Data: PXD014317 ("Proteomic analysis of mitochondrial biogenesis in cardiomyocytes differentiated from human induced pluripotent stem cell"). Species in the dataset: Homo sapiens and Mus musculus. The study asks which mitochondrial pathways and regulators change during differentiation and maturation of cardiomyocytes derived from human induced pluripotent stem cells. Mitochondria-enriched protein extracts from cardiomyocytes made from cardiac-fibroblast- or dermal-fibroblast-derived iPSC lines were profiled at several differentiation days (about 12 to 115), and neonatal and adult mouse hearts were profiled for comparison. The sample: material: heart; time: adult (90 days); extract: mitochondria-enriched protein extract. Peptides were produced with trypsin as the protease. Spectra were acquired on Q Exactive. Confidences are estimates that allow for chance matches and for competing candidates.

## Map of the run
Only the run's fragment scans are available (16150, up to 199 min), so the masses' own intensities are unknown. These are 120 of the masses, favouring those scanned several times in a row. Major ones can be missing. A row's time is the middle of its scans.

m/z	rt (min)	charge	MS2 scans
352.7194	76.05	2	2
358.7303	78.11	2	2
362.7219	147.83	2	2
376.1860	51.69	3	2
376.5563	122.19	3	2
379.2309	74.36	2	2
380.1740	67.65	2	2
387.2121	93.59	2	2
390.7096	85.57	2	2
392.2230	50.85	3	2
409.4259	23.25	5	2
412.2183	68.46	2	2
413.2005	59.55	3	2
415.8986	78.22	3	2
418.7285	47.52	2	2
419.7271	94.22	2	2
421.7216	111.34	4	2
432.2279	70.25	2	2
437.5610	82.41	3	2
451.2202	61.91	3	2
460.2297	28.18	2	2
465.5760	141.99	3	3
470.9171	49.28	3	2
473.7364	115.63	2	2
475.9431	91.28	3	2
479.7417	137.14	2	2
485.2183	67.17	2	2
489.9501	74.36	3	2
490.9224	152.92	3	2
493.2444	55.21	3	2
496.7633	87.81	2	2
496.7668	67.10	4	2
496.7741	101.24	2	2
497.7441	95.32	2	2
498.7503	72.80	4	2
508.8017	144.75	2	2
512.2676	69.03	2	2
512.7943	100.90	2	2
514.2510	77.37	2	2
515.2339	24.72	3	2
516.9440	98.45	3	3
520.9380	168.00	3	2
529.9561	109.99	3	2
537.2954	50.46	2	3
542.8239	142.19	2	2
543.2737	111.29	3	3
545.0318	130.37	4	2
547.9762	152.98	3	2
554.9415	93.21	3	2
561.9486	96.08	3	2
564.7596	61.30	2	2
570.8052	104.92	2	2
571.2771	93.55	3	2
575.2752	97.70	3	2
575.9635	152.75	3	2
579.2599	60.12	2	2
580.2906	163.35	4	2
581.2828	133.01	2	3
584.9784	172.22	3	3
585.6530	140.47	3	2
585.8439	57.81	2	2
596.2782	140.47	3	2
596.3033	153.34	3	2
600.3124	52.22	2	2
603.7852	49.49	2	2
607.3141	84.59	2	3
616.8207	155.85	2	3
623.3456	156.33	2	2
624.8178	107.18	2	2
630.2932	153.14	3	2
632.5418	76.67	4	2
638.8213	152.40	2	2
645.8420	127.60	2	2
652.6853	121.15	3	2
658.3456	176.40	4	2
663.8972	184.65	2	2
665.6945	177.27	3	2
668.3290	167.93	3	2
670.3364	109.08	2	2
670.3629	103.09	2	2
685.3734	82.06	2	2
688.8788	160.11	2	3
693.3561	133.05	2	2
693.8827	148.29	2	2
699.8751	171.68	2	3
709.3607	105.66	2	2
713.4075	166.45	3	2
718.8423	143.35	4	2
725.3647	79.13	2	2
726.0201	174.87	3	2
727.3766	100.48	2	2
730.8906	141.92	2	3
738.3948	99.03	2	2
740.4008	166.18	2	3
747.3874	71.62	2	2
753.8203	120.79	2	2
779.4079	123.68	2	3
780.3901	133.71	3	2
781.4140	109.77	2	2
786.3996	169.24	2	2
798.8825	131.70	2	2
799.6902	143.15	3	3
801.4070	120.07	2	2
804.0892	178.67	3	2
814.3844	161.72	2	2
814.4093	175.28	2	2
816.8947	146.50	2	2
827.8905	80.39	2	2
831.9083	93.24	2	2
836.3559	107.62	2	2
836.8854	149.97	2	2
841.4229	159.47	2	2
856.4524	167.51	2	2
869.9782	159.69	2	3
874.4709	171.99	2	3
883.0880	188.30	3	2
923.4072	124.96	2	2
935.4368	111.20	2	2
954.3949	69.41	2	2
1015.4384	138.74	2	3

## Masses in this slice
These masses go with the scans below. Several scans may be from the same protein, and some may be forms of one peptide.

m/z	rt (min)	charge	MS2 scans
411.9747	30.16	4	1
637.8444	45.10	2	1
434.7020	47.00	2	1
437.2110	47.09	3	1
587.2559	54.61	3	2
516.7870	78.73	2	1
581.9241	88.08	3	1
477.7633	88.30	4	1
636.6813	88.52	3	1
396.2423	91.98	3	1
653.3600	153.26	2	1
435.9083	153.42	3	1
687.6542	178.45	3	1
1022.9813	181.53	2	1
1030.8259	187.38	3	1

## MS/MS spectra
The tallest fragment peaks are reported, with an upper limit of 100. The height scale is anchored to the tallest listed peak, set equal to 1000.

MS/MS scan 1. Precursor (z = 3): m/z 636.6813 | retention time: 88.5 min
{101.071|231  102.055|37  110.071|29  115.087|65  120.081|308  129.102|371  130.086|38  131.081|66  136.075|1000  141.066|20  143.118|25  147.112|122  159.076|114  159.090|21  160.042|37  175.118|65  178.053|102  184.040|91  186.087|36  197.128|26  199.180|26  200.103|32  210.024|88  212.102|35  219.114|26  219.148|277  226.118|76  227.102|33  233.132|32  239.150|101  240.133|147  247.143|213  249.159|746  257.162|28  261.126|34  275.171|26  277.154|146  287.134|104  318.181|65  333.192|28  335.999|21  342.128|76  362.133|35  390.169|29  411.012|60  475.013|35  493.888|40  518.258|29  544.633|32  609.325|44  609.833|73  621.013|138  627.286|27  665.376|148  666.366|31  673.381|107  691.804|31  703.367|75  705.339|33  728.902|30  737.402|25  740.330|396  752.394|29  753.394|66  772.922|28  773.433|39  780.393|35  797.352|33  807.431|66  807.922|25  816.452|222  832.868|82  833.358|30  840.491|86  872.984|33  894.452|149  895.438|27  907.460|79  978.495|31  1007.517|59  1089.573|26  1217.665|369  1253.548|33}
Fragment ions: y1+ +K 147.112, y5+ 665.376, y5++ 333.192, y6+ +D 780.393, y7+ +N 894.452, y8+ +L 1007.517, y10+ +PL 1217.665, y10++ 609.325, y11++ +K 673.381, y12++ +Q 737.402, y13++ +A 772.922, y14++ +S 816.452, y14+++ 544.633, y15++ +L 872.984, b2+ +YL 277.154, y1-H2O+ 129.102, y1-NH3+ 130.086, y12-NH3++ 728.902, y14-H2O++ 807.431, y14-NH3++ 807.922, a2+ 249.159, int SA-CO 131.081, int SA-H2O 141.066, int SA 159.076, int AQ 200.103, int QK 257.162, int SAQ 287.134, Q immonium 101.071, F immonium 120.081, Y immonium 136.075
Peptide: YLSAQKPLLNDSQFRK
ID confidence: 0.99
From: Carnitine O-palmitoyltransferase 2, mitochondrial (Cpt2, P52825)

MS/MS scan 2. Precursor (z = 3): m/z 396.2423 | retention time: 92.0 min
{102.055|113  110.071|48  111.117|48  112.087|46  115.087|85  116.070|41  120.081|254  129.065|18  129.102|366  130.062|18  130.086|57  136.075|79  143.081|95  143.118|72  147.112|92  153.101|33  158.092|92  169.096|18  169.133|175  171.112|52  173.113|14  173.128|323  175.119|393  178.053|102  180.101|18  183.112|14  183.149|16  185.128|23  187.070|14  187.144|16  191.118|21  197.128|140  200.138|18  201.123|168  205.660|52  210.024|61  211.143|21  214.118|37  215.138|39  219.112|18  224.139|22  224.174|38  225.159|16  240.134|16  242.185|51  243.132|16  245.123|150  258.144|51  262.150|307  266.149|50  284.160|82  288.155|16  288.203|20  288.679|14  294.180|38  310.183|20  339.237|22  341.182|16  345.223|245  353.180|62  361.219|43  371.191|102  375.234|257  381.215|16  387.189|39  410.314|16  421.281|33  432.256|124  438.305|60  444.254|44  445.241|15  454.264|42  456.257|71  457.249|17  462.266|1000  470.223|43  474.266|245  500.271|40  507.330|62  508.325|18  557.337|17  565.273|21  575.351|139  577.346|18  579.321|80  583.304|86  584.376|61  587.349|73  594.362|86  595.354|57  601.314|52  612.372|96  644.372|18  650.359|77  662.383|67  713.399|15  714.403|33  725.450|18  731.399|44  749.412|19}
Fragment ions: y1+ +R 175.119, y2+ +S 262.150, y3+ +I 375.234, y4+ +S 462.266, y5+ +L 575.351, y6+ +S 662.383, y7+ +S 749.412, b2+ +KL 242.185, b3+ +P 339.237, b4+ +V 438.305, b6+ +SS 612.372, b7+ +L 725.450, y1-NH3+ 158.092, y2-NH3+ 245.123, y4-H2O+ 444.254, y4-NH3+ 445.241, y5-H2O+ 557.337, y6-H2O+ 644.372, y7-H2O+ 731.399, b2-H2O+ 224.174, b2-NH3+ 225.159, b4-NH3+ 421.281, b4-NH3++ 211.143, b5-H2O+ 507.330, b6-H2O+ 594.362, a4+ 410.314, a6+ 584.376, int PVS-H2O 266.149, int PVS 284.160, int SSL 288.155, int PVSS 371.191, R-NH3 immonium 112.087
Peptide: KLPVSSLSISR
ID confidence: 0.99
From: Small ribosomal subunit protein mS27 (Mrps27, Q8BK72)

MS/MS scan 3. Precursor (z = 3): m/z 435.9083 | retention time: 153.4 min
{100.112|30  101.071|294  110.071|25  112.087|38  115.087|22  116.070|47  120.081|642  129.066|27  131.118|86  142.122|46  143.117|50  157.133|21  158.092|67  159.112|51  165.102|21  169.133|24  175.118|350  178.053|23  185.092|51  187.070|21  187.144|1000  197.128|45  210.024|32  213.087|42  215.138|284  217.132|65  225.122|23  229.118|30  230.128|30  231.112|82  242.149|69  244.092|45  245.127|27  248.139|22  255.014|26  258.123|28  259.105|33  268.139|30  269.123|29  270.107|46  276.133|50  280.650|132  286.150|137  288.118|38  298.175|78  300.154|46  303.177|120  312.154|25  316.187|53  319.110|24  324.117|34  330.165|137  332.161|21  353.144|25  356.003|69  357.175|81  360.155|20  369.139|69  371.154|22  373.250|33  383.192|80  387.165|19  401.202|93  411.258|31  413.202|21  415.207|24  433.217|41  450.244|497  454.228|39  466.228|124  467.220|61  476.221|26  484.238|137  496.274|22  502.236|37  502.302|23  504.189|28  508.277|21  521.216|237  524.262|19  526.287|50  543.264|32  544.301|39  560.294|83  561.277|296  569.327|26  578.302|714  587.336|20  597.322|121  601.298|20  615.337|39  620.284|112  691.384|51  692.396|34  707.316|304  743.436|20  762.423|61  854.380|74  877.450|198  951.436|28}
Fragment ions: y1+ +R 175.118, y2+ +Q 303.177, y3+ +F 450.244, y4+ +Q 578.302, y5+ +I 691.384, y6+ +A 762.423, y7+ +D 877.450, b2+ +TL 215.138, b3+ +T 316.187, b5+ +ID 544.301, b6+ +A 615.337, y1-NH3+ 158.092, y2-NH3+ 286.150, y3-NH3+ 433.217, y4-H2O+ 560.294, y4-NH3+ 561.277, b2-H2O+ 197.128, b3-H2O+ 298.175, b4-H2O+ 411.258, b5-H2O+ 526.287, b6-H2O+ 597.322, a2+ 187.144, a6+ 587.336, int DA 187.070, int ID 229.118, int IQ 242.149, int QF-CO 248.139, int QF 276.133, int IDA 300.154, int TID-H2O 312.154, int TID 330.165, int TIDA 401.202, Q immonium 101.071, R-NH3 immonium 112.087, F immonium 120.081
Peptide: TLTIDAIQFQR
ID confidence: 0.99
From: Carnitine O-palmitoyltransferase 2, mitochondrial (Cpt2, P52825)

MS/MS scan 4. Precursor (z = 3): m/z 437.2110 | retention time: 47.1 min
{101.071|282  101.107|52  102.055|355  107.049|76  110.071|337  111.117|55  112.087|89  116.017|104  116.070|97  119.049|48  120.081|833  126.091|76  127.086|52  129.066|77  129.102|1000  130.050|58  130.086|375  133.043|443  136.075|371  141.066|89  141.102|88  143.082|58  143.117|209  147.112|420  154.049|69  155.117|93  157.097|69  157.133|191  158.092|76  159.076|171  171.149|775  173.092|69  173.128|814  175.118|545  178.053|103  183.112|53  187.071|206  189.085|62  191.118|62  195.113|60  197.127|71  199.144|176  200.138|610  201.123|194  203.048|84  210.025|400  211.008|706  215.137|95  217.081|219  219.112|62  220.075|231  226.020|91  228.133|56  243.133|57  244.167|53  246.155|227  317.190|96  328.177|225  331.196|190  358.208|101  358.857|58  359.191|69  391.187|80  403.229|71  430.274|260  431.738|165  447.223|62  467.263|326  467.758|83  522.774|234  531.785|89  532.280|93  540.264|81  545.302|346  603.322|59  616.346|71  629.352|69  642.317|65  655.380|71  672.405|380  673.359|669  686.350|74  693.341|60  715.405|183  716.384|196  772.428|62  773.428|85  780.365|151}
Fragment ions: y1+ +K 147.112, y3+ +PS 331.196, y5+ +RE 616.346, y6+ +V 715.405, y6++ 358.208, y7++ +F 431.738, y8++ +A 467.263, y9++ +E 531.785, y1-H2O+ 129.102, y1-NH3+ 130.086, y3-H2O++ 157.097, y9-H2O++ 522.774, a1+ 133.043, a2+ 220.075, int EAFV 447.223, K immonium 101.107, E immonium 102.055, R-NH3 immonium 112.087, F immonium 120.081
Peptide: C(cam)SEAFVREPSK
ID confidence: 0.99
From: Carnitine O-palmitoyltransferase 2, mitochondrial (Cpt2, P52825)

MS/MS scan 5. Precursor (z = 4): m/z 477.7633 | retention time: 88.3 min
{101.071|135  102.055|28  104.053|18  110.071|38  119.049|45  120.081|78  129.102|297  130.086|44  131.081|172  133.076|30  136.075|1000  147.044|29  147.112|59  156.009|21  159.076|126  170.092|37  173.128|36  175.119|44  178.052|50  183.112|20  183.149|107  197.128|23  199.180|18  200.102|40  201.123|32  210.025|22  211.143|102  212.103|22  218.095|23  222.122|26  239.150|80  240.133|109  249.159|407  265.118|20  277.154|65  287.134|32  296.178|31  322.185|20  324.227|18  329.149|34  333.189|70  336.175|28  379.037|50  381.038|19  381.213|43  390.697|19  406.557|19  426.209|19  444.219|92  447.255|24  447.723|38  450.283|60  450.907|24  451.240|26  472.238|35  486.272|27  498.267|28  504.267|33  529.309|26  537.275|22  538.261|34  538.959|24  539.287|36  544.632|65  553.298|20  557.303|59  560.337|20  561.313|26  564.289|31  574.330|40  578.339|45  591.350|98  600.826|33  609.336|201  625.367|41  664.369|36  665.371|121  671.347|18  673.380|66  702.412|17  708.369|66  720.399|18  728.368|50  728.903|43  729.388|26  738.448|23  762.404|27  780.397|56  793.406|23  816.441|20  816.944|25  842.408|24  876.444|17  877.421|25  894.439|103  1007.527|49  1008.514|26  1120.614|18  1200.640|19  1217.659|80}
Same neutral mass as scan 1, at another charge and at about the same time. The peaks in common include that scan's y6+, y7+, y8+, y10+, y10++, y11++, y14++ and y14+++.
Fragment ions: y1+ +K 147.112, y3+ +FR 450.283, y4+ +Q 578.339, y5+ +S 665.371, y5++ 333.189, y6+ +D 780.397, y7+ +N 894.439, y7++ 447.723, y8+ +L 1007.527, y8++ 504.267, y9+ +L 1120.614, y10+ +P 1217.659, y10++ 609.336, y10+++ 406.557, y11++ +K 673.380, y14++ +SAQ 816.441, y14+++ 544.632, b2+ +YL 277.154, y1-H2O+ 129.102, y1-NH3+ 130.086, y4-NH3+ 561.313, y7-NH3+ 877.421, y10-NH3+ 1200.640, y10-NH3++ 600.826, y11-H2O++ 664.369, y12-NH3++ 728.903, a2+ 249.159, int SA-CO 131.081, int SA 159.076, int LS-CO 173.128, int LS-H2O 183.112, int PL-CO 183.149, int AQ 200.102, int LS 201.123, int PL 211.143, int SAQ 287.134, int PLL 324.227, int PLLND 553.298, Q immonium 101.071, F immonium 120.081, Y immonium 136.075, y14++ iso1 816.944
Peptide: YLSAQKPLLNDSQFRK
ID confidence: 0.99
From: Carnitine O-palmitoyltransferase 2, mitochondrial (Cpt2, P52825)

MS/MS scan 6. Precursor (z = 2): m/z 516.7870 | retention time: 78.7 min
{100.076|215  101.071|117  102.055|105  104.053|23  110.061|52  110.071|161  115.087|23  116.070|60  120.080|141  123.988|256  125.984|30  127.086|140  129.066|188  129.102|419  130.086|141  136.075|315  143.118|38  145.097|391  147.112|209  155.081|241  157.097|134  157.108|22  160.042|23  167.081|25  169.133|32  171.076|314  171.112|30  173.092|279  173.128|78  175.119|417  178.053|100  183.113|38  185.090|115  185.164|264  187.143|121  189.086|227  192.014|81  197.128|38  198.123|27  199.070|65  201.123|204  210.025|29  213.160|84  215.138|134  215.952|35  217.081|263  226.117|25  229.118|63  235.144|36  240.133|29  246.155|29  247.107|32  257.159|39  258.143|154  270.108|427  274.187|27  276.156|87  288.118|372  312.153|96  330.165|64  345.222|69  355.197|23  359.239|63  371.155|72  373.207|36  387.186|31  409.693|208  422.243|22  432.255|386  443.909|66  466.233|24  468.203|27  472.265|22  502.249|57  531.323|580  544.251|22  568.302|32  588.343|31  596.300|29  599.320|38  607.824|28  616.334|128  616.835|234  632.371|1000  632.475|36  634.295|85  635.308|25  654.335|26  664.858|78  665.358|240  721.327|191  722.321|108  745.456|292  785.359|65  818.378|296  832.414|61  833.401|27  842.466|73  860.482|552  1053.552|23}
Fragment ions: y1+ +R 175.119, y2+ +V 274.187, y3+ +A 345.222, y4+ +S 432.255, y5+ +V 531.323, y6+ +T 632.371, y7+ +L 745.456, y8+ +N(deam) 860.482, b2+ +AT 173.092, b3+ +N(deam) 288.118, b5+ +LT 502.249, y1-H2O+ 157.108, y2-NH3+ 257.159, y8-H2O+ 842.466, y9-H2O++ 472.265, b2-H2O+ 155.081, b3-H2O+ 270.108, a2+ 145.097, int VSA-H2O 240.133, int VSA 258.143, int TN(deam)L-H2O 312.153, int TN(deam)L 330.165
Peptide: ATN(deam)LTVSAVR
ID confidence: 0.99
From: Carnitine O-palmitoyltransferase 2, mitochondrial (Cpt2, P52825)

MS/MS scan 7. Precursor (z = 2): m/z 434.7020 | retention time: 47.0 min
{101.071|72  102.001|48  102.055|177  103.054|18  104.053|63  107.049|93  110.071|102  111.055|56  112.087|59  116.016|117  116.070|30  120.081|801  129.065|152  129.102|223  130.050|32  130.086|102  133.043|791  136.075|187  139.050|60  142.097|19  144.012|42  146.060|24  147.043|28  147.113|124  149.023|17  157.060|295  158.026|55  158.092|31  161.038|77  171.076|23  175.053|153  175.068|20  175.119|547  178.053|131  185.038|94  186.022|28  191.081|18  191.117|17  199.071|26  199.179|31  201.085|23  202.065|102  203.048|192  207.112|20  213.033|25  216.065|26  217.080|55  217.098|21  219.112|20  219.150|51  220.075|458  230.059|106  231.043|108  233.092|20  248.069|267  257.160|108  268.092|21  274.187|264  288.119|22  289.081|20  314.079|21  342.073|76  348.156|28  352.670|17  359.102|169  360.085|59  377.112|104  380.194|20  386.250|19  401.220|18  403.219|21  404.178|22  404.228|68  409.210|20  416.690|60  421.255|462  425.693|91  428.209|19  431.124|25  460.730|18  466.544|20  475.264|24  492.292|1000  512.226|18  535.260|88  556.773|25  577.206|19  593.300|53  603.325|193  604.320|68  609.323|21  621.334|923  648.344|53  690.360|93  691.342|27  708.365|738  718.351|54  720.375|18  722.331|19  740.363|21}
Fragment ions: y1+ +R 175.119, y2+ +V 274.187, y3+ +F 421.255, y4+ +A 492.292, y5+ +E 621.334, y6+ +S 708.365, b2+ +C(cam)S 248.069, b3+ +E 377.112, y1-NH3+ 158.092, y2-NH3+ 257.160, y3-NH3+ 404.228, y4-NH3+ 475.264, y5-H2O+ 603.325, y6-H2O+ 690.360, y6-NH3+ 691.342, b2-H2O+ 230.059, b3-H2O+ 359.102, b5-H2O+ 577.206, a1+ 133.043, a2+ 220.075, parent-H2O++ 425.693, int AF-CO 191.117, int SE-H2O 199.071, int EA 201.085, int SE 217.080, int AF 219.112, int SEA 288.119, int EAF 348.156, E immonium 102.055, R-NH3 immonium 112.087, F immonium 120.081
Peptide: C(cam)SEAFVR
ID confidence: 0.99
From: Carnitine O-palmitoyltransferase 2, mitochondrial (Cpt2, P52825)

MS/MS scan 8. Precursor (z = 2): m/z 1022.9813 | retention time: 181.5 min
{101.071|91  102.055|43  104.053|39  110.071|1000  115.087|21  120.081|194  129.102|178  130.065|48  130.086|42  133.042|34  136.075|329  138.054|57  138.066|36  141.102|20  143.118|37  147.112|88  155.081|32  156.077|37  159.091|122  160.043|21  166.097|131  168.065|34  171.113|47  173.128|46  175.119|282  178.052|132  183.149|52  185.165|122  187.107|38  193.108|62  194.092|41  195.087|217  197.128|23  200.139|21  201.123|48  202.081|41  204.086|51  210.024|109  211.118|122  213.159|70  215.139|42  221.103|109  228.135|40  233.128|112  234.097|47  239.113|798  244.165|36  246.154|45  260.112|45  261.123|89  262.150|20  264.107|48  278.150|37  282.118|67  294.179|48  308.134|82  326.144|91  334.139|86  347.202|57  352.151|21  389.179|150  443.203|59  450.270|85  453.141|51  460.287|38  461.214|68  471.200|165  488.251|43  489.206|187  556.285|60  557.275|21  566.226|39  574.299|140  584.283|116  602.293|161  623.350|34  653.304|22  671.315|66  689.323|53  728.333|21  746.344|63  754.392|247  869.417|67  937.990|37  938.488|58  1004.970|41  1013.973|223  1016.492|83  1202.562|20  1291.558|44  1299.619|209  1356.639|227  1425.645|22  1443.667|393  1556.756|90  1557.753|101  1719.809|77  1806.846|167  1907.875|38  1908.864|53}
Fragment ions: y1+ +R 175.119, y2+ +A 246.154, y3+ +T 347.202, y4+ +L 460.287, y5+ +Y 623.350, y6+ +M 754.392, y7+ +D 869.417, y8+ +F 1016.492, y9+ +W 1202.562, y10+ +P 1299.619, y11+ +G 1356.639, y12+ +S 1443.667, y13+ +I 1556.756, y14+ +Y 1719.809, y15+ +S 1806.846, y16+ +T 1907.875, b2+ +HT 239.113, b3+ +S 326.144, b4+ +Y 489.206, b5+ +I 602.293, b6+ +S 689.323, b7+ +G 746.344, b11+ 1291.558, y12-H2O+ 1425.645, b2-H2O+ 221.103, b3-H2O+ 308.134, b4-H2O+ 471.200, b5-H2O+ 584.283, b6-H2O+ 671.315, b7-H2O+ 728.333, a2+ 211.118, a4+ 461.214, a5+ 574.299, parent-H2O++ 1013.973, int GP 155.081, int IS-CO 173.128, int LT-H2O 197.128, int IS 201.123, int LT 215.139, int TSY-H2O 334.139, int TSY 352.151, M immonium 104.053, H immonium 110.071, F immonium 120.081, Y immonium 136.075, W immonium 159.091, y13+ iso1 1557.753, y16+ iso1 1908.864
Peptide: HTSYISGPWFDMYLTAR
ID confidence: 0.99
From: Carnitine O-palmitoyltransferase 2, mitochondrial (Cpt2, P52825)

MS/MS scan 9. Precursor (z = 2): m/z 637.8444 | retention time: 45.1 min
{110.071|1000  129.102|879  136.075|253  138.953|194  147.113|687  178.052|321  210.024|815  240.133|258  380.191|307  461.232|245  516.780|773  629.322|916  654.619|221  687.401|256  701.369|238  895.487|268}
Fragment ions: y1+ +K 147.113, y4+ +AQD 461.232, y6+ +LL 687.401, y8+ +AH 895.487, y9++ +H 516.780, b3+ +ELH 380.191, b6+ +AHL 701.369, y1-H2O+ 129.102, H immonium 110.071
Peptide: ELHAHLLAQDK
ID confidence: 0.99
From: Carnitine O-palmitoyltransferase 2, mitochondrial (Cpt2, P52825)

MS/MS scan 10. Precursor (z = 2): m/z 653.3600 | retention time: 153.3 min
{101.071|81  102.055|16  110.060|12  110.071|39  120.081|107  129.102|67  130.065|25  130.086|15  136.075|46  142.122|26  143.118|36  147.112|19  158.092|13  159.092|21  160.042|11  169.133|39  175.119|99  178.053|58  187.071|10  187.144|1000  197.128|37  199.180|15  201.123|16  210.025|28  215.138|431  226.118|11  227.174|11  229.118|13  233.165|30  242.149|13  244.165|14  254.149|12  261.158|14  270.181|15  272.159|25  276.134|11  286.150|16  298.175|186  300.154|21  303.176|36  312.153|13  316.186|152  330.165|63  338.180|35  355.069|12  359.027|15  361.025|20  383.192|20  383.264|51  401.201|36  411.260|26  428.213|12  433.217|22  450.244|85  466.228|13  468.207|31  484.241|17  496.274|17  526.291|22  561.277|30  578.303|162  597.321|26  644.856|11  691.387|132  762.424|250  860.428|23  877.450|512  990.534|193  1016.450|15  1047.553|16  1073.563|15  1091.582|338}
Same neutral mass as scan 3, at another charge and at about the same time. Shared peaks include that scan's b3+, y1+, y2+, y3+, y4+, y5+, y6+ and y7+.
Fragment ions: y1+ +R 175.119, y2+ +Q 303.176, y3+ +F 450.244, y4+ +Q 578.303, y5+ +I 691.387, y6+ +A 762.424, y7+ +D 877.450, y8+ +I 990.534, y9+ +T 1091.582, b2+ +TL 215.138, b3+ +T 316.186, y1-NH3+ 158.092, y2-NH3+ 286.150, y3-NH3+ 433.217, y4-NH3+ 561.277, y7-NH3+ 860.428, y9-H2O+ 1073.563, b2-H2O+ 197.128, b3-H2O+ 298.175, b4-H2O+ 411.260, b5-H2O+ 526.291, b6-H2O+ 597.321, a2+ 187.144, int DA 187.071, int ID-CO 201.123, int ID 229.118, int IQ 242.149, int QF 276.134, int IDA 300.154, int TID-H2O 312.153, int TID 330.165, int TIDA 401.201, int DAIQ 428.213, Q immonium 101.071, F immonium 120.081
Peptide: TLTIDAIQFQR
ID confidence: 0.99
From: Carnitine O-palmitoyltransferase 2, mitochondrial (Cpt2, P52825)

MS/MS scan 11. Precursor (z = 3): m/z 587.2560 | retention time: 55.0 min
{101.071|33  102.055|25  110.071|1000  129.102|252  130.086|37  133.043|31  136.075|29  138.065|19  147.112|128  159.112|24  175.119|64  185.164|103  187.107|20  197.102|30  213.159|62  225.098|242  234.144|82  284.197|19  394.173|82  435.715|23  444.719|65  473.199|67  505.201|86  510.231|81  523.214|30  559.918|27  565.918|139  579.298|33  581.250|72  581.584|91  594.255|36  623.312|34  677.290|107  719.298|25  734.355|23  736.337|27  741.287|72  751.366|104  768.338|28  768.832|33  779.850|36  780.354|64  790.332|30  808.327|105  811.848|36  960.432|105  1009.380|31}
Fragment ions: y1+ +K 147.112, y2+ +S 234.144, y3+ +C(cam) 394.173, y4+ +E 523.214, y5+ +A 594.255, y6+ +M(ox) 741.287, y8+ +HM 1009.380, y8++ 505.201, y13++ 768.338, y14++ +S 811.848, b2+ +HS 225.098, b5+ +VGE 510.231, b6+ +L 623.312, b7+ +Q 751.366, b8++ +H 444.719, y1-H2O+ 129.102, y1-NH3+ 130.086, y6-CH4SO+ 677.290, y7-CH4SO+ 808.327, y8-CH4SO++ 473.199, y13-CH4SO++ 736.337, y14-CH4SO++ 779.850, b7-NH3+ 734.355, b8-H2O++ 435.715, a2+ 197.102, parent-CH4SO+++ 565.918, parent-H2O+++ 581.250, parent-NH3+++ 581.584, int SV-CO 159.112, int SV 187.107, Q immonium 101.071, E immonium 102.055, H immonium 110.071, C(cam) immonium 133.043, y14-CH4SO++ iso1 780.354
Peptide: HSVGELQHMM(ox)AEC(cam)SK
ID confidence: 0.95
Alternatives: HSVGELQHM(ox)MAEC(cam)SK (prob. 0.05)
These differ only in where the modification sits.
From: Carnitine O-palmitoyltransferase 2, mitochondrial (Cpt2, P52825)

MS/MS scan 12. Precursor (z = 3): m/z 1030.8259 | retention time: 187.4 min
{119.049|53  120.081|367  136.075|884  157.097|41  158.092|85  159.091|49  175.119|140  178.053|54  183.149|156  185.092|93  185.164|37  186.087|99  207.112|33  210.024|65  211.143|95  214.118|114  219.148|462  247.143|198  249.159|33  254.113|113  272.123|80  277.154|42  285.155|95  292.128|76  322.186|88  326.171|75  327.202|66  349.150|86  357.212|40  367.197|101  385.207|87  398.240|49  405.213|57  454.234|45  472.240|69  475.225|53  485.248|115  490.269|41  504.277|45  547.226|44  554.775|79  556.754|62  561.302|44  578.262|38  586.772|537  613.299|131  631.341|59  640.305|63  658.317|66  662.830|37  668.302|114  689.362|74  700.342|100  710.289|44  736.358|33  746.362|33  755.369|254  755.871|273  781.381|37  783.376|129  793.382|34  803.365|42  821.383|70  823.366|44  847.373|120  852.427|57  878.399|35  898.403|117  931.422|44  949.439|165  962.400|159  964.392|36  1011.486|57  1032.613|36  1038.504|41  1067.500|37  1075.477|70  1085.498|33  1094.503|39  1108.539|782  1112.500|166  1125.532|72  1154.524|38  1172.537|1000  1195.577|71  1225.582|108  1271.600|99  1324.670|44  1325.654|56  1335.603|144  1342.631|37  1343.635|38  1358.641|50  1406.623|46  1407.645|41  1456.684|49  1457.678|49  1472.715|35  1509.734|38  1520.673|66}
Fragment ions: y1+ +R 175.119, y2+ +F 322.186, y3+ +Y 485.248, y4+ +Q 613.299, y5+ +S 700.342, y6+ +M(ox) 847.373, y7+ +D 962.400, y8+ +L 1075.477, y9+ +P 1172.537, y9++ 586.772, y10+ +Y 1335.603, y10++ 668.302, y11+ +A 1406.623, y12+ +N 1520.673, b2+ +FV 247.143, b6+ 631.341, b9+ +SWY 1067.500, b11+ +GA 1195.577, b12+ +Y 1358.641, y1-NH3+ 158.092, y6-CH4SO+ 783.376, y7-CH4SO+ 898.403, y8-CH4SO+ 1011.486, y9-CH4SO+ 1108.539, y9-H2O+ 1154.524, y9-CH4SO++ 554.775, y9-NH3++ 578.262, y10-CH4SO+ 1271.600, y11-CH4SO+ 1342.631, y12-CH4SO+ 1456.684, y18-NH3++ 1085.498, a2+ 219.148, int PS-CO 157.097, int PL-CO 183.149, int PS 185.092, int NA 186.087, int PL 211.143, int VN 214.118, int YL-CO 249.159, int PSS-H2O 254.113, int PSS 272.123, int YL 277.154, int VNA 285.155, int QY 292.128, int PLD 326.171, int LVN 327.202, int NAY 349.150, int PSSL 385.207, int LVNA 398.240, int GAYL 405.213, int PSSLS 472.240, int PSSLSW 658.317, F immonium 120.081, Y immonium 136.075, W immonium 159.091, y11-CH4SO+ iso1 1343.635, y12-CH4SO+ iso1 1457.678
Peptide: FVPSSLSWYGAYLVNAYPLDM(ox)SQYFR
ID confidence: 0.99
From: Carnitine O-palmitoyltransferase 2, mitochondrial (Cpt2, P52825)

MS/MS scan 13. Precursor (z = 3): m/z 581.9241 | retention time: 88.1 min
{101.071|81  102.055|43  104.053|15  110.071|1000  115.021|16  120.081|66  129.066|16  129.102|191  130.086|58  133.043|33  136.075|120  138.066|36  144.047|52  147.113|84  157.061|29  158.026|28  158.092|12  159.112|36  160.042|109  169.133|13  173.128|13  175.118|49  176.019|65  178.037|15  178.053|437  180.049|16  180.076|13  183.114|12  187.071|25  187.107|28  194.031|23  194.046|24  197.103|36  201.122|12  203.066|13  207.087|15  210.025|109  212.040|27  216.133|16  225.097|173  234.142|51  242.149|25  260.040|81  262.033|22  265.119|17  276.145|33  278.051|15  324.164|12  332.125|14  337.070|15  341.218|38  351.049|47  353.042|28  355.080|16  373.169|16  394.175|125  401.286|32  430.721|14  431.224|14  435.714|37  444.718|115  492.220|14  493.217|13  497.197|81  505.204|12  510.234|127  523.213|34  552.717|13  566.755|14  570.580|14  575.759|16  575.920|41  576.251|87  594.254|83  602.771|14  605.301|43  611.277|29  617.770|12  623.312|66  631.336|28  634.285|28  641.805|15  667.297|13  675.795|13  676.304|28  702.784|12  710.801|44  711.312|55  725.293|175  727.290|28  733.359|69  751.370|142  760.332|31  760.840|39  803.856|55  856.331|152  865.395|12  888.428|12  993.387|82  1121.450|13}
Against scan 11, this peptide measures about 16.00 Da lighter. The peaks in common include scan 11's b6+, b7+, b8++, y1+, y2+, y3+, y4+ and y5+. Moved by the same mass, divided by the ion's charge: that scan's y6+ to 725.293, y8+ to 993.387, y8++ to 497.197, y13++ to 760.332, y14++ to 803.856.
Fragment ions: y1+ +K 147.113, y2+ +S 234.142, y3+ +C(cam) 394.175, y4+ +E 523.213, y5+ +A 594.254, y6+ +M 725.293, y7+ +M 856.331, y8+ +H 993.387, y8++ 497.197, y9+ +Q 1121.450, y10++ +L 617.770, y12++ +GE 710.801, y13++ +V 760.332, y14++ +S 803.856, b2+ +HS 225.097, b3+ +V 324.164, b5+ +GE 510.234, b6+ +L 623.312, b7+ +Q 751.370, b8+ +H 888.428, b8++ 444.718, b10++ +MM 575.759, b11++ +A 611.277, b12++ +E 675.795, y1-H2O+ 129.102, y1-NH3+ 130.086, y2-H2O+ 216.133, y4-H2O+ 505.204, y9-NH3++ 552.717, b2-H2O+ 207.087, b5-H2O+ 492.220, b6-H2O+ 605.301, b7-H2O+ 733.359, b8-H2O++ 435.714, b10-H2O++ 566.755, b11-NH3++ 602.771, a2+ 197.103, parent-H2O+++ 575.920, parent-NH3+++ 576.251, int SV-CO 159.112, int GE 187.071, int SV 187.107, int LQ 242.149, int MAE 332.125, int SVGE 373.169, Q immonium 101.071, E immonium 102.055, M immonium 104.053, H immonium 110.071, C(cam) immonium 133.043, y13++ iso1 760.840
Peptide: HSVGELQHMMAEC(cam)SK
ID confidence: 0.99
From: Carnitine O-palmitoyltransferase 2, mitochondrial (Cpt2, P52825)

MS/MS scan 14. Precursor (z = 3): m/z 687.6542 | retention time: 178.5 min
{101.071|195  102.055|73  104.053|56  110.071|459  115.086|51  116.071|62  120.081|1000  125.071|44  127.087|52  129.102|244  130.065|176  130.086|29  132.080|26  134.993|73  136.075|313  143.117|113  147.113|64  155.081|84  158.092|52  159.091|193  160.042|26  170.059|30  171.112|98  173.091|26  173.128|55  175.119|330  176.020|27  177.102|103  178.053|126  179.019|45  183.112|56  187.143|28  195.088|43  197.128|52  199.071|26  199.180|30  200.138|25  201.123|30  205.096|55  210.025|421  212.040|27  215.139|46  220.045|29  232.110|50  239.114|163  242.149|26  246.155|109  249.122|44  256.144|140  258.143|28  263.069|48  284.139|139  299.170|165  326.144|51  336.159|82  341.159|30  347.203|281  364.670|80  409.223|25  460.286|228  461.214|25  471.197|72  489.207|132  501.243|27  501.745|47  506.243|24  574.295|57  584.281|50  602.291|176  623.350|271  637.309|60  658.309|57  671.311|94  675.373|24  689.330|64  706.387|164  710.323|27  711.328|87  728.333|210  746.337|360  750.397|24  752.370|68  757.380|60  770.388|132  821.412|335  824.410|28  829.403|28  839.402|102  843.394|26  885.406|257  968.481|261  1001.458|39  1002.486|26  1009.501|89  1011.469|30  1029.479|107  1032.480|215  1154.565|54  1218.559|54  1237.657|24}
Relative to scan 8, the neutral mass is about 15.99 Da heavier. The peaks in common include that scan's b5+, b6+, b7+, y1+, y2+, y3+, y4+ and y5+. Shifted by that mass: that scan's y6+ to 770.388, y7+ to 885.406, y8+ to 1032.480, y9+ to 1218.559.
Fragment ions: y1+ +R 175.119, y2+ +A 246.155, y3+ +T 347.203, y4+ +L 460.286, y5+ +Y 623.350, y6+ +M(ox) 770.388, y7+ +D 885.406, y8+ +F 1032.480, y9+ +W 1218.559, y10++ +P 658.309, b2+ +HT 239.114, b3+ +S 326.144, b4+ +Y 489.207, b5+ +I 602.291, b6+ +S 689.330, b7+ +G 746.337, b8+ +P 843.394, b9+ +W 1029.479, y1-NH3+ 158.092, y6-CH4SO+ 706.387, y6-H2O+ 752.370, y7-CH4SO+ 821.412, y8-CH4SO+ 968.481, y9-CH4SO+ 1154.565, b4-H2O+ 471.197, b5-H2O+ 584.281, b6-H2O+ 671.311, b6-H2O++ 336.159, b7-H2O+ 728.333, b7-H2O++ 364.670, b9-H2O+ 1011.469, a4+ 461.214, a5+ 574.295, int GP-CO 127.087, int GP 155.081, int TA 173.091, int IS-CO 173.128, int IS-H2O 183.112, int LT-CO 187.143, int LT-H2O 197.128, int IS 201.123, int LT 215.139, int PW-CO 256.144, int ISG 258.143, int DM(ox) 263.069, int PW 284.139, int GPW 341.159, M immonium 104.053, H immonium 110.071, F immonium 120.081, Y immonium 136.075, W immonium 159.091
Peptide: HTSYISGPWFDM(ox)YLTAR
ID confidence: 0.99
From: Carnitine O-palmitoyltransferase 2, mitochondrial (Cpt2, P52825)

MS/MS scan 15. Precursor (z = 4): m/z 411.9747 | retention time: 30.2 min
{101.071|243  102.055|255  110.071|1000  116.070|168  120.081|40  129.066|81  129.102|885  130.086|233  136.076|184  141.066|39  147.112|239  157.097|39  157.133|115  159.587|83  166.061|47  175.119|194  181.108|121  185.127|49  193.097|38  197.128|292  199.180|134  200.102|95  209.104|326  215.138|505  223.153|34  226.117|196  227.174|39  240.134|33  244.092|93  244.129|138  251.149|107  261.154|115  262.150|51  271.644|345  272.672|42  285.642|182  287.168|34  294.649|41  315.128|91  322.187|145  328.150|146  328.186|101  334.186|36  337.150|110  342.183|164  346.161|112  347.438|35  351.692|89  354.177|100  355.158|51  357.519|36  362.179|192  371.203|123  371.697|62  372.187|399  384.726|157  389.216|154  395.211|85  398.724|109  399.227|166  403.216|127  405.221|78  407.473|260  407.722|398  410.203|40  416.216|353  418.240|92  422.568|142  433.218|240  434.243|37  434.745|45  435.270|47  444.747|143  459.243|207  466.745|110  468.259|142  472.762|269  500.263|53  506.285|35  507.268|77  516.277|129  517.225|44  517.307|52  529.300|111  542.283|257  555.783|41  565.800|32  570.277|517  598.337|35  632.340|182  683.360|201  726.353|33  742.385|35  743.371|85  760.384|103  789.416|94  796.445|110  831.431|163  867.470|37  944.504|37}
Fragment ions: y1+ +K 147.112, y2+ +N 261.154, y3+ +Q 389.216, y4+ +K 517.307, y5+ +D 632.340, y6+ +Q 760.384, y7+ +A 831.431, y7++ 416.216, y8+ +L 944.504, y8++ 472.762, y9++ +L 529.300, y11+++ +AH 422.568, y12+++ +H 468.259, b4++ 226.117, b5++ +H 294.649, b13+++ 500.263, y1-H2O+ 129.102, y1-NH3+ 130.086, y2-NH3+ 244.129, y3-H2O+ 371.203, y3-NH3+ 372.187, y6-H2O+ 742.385, y6-NH3+ 743.371, y6-H2O++ 371.697, b3-H2O+ 362.179, b4-H2O+ 433.218, b5-H2O+ 570.277, b5-H2O++ 285.642, b6-H2O+ 683.360, b6-H2O++ 342.183, b7-H2O+ 796.445, b7-H2O++ 398.724, b8-H2O+ 867.470, b8-H2O++ 434.243, b10-H2O++ 555.783, a1+ 102.055, a2+ 215.138, parent-H2O++++ 407.473, parent-NH3++++ 407.722, int LA-CO 157.133, int HA-CO 181.108, int LA 185.127, int LL-CO 199.180, int AQ 200.102, int HA 209.104, int LH-CO 223.153, int LL 227.174, int QD 244.092, int LH 251.149, int AQD 315.128, int LHA 322.187, int HAH 346.161, int AHLL 435.270, int LHAH 459.243, Q immonium 101.071, H immonium 110.071
Peptide: ELHAHLLAQDKQNK
ID confidence: 0.99
From: Carnitine O-palmitoyltransferase 2, mitochondrial (Cpt2, P52825)

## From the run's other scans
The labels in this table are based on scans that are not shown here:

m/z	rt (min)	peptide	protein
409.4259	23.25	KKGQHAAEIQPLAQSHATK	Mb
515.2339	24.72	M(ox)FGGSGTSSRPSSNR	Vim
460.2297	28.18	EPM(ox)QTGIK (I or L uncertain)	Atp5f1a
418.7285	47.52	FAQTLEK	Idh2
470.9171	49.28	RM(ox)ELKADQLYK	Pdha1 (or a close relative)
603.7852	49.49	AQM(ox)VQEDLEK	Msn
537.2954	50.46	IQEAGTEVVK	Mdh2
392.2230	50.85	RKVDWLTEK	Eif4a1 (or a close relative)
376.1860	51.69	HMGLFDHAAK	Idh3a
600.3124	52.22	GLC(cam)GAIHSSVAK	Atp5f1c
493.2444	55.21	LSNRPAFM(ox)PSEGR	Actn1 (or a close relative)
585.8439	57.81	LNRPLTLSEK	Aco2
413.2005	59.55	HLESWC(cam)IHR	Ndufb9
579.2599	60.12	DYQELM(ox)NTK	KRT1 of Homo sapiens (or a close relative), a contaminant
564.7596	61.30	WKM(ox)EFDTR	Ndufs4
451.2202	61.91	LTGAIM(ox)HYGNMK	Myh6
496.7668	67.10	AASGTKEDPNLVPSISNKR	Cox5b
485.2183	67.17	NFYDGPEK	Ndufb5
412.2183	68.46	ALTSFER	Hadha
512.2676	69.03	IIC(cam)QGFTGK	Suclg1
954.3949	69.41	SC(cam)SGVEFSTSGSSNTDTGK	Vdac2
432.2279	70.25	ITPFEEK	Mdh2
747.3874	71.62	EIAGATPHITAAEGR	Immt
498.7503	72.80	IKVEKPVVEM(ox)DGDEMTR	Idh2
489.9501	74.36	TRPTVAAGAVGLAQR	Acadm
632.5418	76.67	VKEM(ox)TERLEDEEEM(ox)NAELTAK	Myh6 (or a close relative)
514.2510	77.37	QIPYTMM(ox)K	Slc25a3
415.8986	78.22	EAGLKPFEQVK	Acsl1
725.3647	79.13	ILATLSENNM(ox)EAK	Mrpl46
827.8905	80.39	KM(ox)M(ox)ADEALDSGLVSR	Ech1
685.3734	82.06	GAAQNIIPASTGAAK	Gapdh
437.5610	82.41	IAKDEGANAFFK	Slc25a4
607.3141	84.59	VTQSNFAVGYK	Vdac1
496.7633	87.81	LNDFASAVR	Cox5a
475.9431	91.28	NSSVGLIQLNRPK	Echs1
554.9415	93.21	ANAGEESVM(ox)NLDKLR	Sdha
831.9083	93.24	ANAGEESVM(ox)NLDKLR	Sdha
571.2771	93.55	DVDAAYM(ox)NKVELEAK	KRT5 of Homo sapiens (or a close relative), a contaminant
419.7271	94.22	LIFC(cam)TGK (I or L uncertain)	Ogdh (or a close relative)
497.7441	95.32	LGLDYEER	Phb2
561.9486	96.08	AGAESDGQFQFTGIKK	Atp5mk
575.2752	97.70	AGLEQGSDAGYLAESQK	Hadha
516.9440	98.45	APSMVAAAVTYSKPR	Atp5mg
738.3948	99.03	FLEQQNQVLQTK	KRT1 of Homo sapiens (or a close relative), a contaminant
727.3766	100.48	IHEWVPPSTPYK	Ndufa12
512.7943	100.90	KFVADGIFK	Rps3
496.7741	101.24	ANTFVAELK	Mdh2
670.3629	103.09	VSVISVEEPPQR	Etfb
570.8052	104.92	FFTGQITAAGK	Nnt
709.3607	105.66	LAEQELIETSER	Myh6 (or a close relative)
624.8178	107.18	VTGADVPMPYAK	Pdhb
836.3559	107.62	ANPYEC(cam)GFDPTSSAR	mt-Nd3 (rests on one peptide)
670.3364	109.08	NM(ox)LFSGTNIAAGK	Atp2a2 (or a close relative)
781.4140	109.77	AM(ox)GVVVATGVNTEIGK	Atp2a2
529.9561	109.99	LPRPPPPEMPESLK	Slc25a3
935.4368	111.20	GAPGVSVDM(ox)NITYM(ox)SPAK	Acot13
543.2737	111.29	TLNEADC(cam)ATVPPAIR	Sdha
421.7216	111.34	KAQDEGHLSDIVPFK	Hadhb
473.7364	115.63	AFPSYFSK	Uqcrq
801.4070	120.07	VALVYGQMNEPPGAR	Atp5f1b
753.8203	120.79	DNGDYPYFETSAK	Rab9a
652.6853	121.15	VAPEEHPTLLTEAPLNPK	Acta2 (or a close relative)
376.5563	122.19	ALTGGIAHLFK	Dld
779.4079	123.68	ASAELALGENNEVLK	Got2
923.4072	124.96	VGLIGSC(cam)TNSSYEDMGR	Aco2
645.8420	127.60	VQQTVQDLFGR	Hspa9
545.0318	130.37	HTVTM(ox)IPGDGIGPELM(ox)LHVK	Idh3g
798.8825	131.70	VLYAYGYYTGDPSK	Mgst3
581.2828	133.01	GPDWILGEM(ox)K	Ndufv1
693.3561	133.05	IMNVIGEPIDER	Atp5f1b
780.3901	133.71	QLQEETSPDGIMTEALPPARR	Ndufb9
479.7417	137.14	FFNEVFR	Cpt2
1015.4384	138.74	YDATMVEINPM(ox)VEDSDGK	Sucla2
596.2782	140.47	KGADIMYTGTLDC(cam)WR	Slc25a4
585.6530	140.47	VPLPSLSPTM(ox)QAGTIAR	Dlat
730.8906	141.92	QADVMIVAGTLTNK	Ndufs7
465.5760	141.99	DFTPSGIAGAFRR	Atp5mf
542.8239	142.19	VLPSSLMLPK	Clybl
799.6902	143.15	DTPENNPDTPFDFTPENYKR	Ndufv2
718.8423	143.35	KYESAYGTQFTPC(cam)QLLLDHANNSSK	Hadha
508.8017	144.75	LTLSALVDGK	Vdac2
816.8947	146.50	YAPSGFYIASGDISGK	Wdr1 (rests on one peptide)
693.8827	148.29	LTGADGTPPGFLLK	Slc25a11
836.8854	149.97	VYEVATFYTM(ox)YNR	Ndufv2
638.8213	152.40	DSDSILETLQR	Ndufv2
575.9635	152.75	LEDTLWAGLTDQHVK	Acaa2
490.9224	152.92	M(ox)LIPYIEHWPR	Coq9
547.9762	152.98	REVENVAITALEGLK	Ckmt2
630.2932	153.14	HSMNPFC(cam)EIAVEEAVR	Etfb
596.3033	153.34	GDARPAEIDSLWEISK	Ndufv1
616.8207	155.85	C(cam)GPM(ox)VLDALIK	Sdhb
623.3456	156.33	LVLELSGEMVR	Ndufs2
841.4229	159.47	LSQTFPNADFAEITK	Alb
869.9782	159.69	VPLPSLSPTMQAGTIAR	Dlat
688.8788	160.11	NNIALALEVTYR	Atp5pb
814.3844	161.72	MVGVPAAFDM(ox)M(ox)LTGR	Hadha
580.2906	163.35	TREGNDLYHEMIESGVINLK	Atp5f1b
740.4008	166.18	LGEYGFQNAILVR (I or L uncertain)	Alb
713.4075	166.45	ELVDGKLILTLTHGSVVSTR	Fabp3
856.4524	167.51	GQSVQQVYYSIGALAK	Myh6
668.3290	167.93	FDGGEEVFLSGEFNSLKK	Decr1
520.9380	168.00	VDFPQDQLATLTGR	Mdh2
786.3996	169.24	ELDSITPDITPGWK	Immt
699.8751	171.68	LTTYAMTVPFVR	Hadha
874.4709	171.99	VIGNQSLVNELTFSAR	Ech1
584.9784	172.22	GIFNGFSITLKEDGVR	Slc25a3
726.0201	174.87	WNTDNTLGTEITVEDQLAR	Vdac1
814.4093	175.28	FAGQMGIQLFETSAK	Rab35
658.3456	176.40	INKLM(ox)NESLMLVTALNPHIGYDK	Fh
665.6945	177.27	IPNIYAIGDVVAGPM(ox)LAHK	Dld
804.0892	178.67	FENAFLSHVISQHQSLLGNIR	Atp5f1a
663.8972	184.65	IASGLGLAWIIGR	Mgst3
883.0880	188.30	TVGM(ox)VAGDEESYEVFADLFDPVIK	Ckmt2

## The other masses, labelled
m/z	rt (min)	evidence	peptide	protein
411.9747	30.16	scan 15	ELHAHLLAQDKQNK	Cpt2
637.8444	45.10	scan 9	ELHAHLLAQDK	Cpt2
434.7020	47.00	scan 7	C(cam)SEAFVR	Cpt2
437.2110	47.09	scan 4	C(cam)SEAFVREPSK	Cpt2
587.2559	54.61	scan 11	HSVGELQHMM(ox)AEC(cam)SK (site uncertain)	Cpt2
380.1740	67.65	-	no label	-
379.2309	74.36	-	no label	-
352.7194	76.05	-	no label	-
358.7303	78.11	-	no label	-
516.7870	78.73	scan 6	ATN(deam)LTVSAVR	Cpt2
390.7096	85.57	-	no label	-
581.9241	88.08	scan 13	HSVGELQHMMAEC(cam)SK	Cpt2
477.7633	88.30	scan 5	YLSAQKPLLNDSQFRK	Cpt2
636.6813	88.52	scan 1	YLSAQKPLLNDSQFRK	Cpt2
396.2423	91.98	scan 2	KLPVSSLSISR	Mrps27
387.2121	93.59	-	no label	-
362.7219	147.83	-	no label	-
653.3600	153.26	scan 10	TLTIDAIQFQR	Cpt2
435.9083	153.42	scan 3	TLTIDAIQFQR	Cpt2
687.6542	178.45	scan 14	HTSYISGPWFDM(ox)YLTAR	Cpt2
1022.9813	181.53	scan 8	HTSYISGPWFDMYLTAR	Cpt2
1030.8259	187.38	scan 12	FVPSSLSWYGAYLVNAYPLDM(ox)SQYFR	Cpt2

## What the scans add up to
- Scans 1, 3, 4, 5, 6, 7, 8, 9, 10, 11, 12, 13, 14 and 15: 10 peptides of Carnitine O-palmitoyltransferase 2, mitochondrial (Cpt2, P52825). These scans cover residues 64-79, 94-124, 152-161, 194-219, 440-450 and 512-537 of its 658 residues.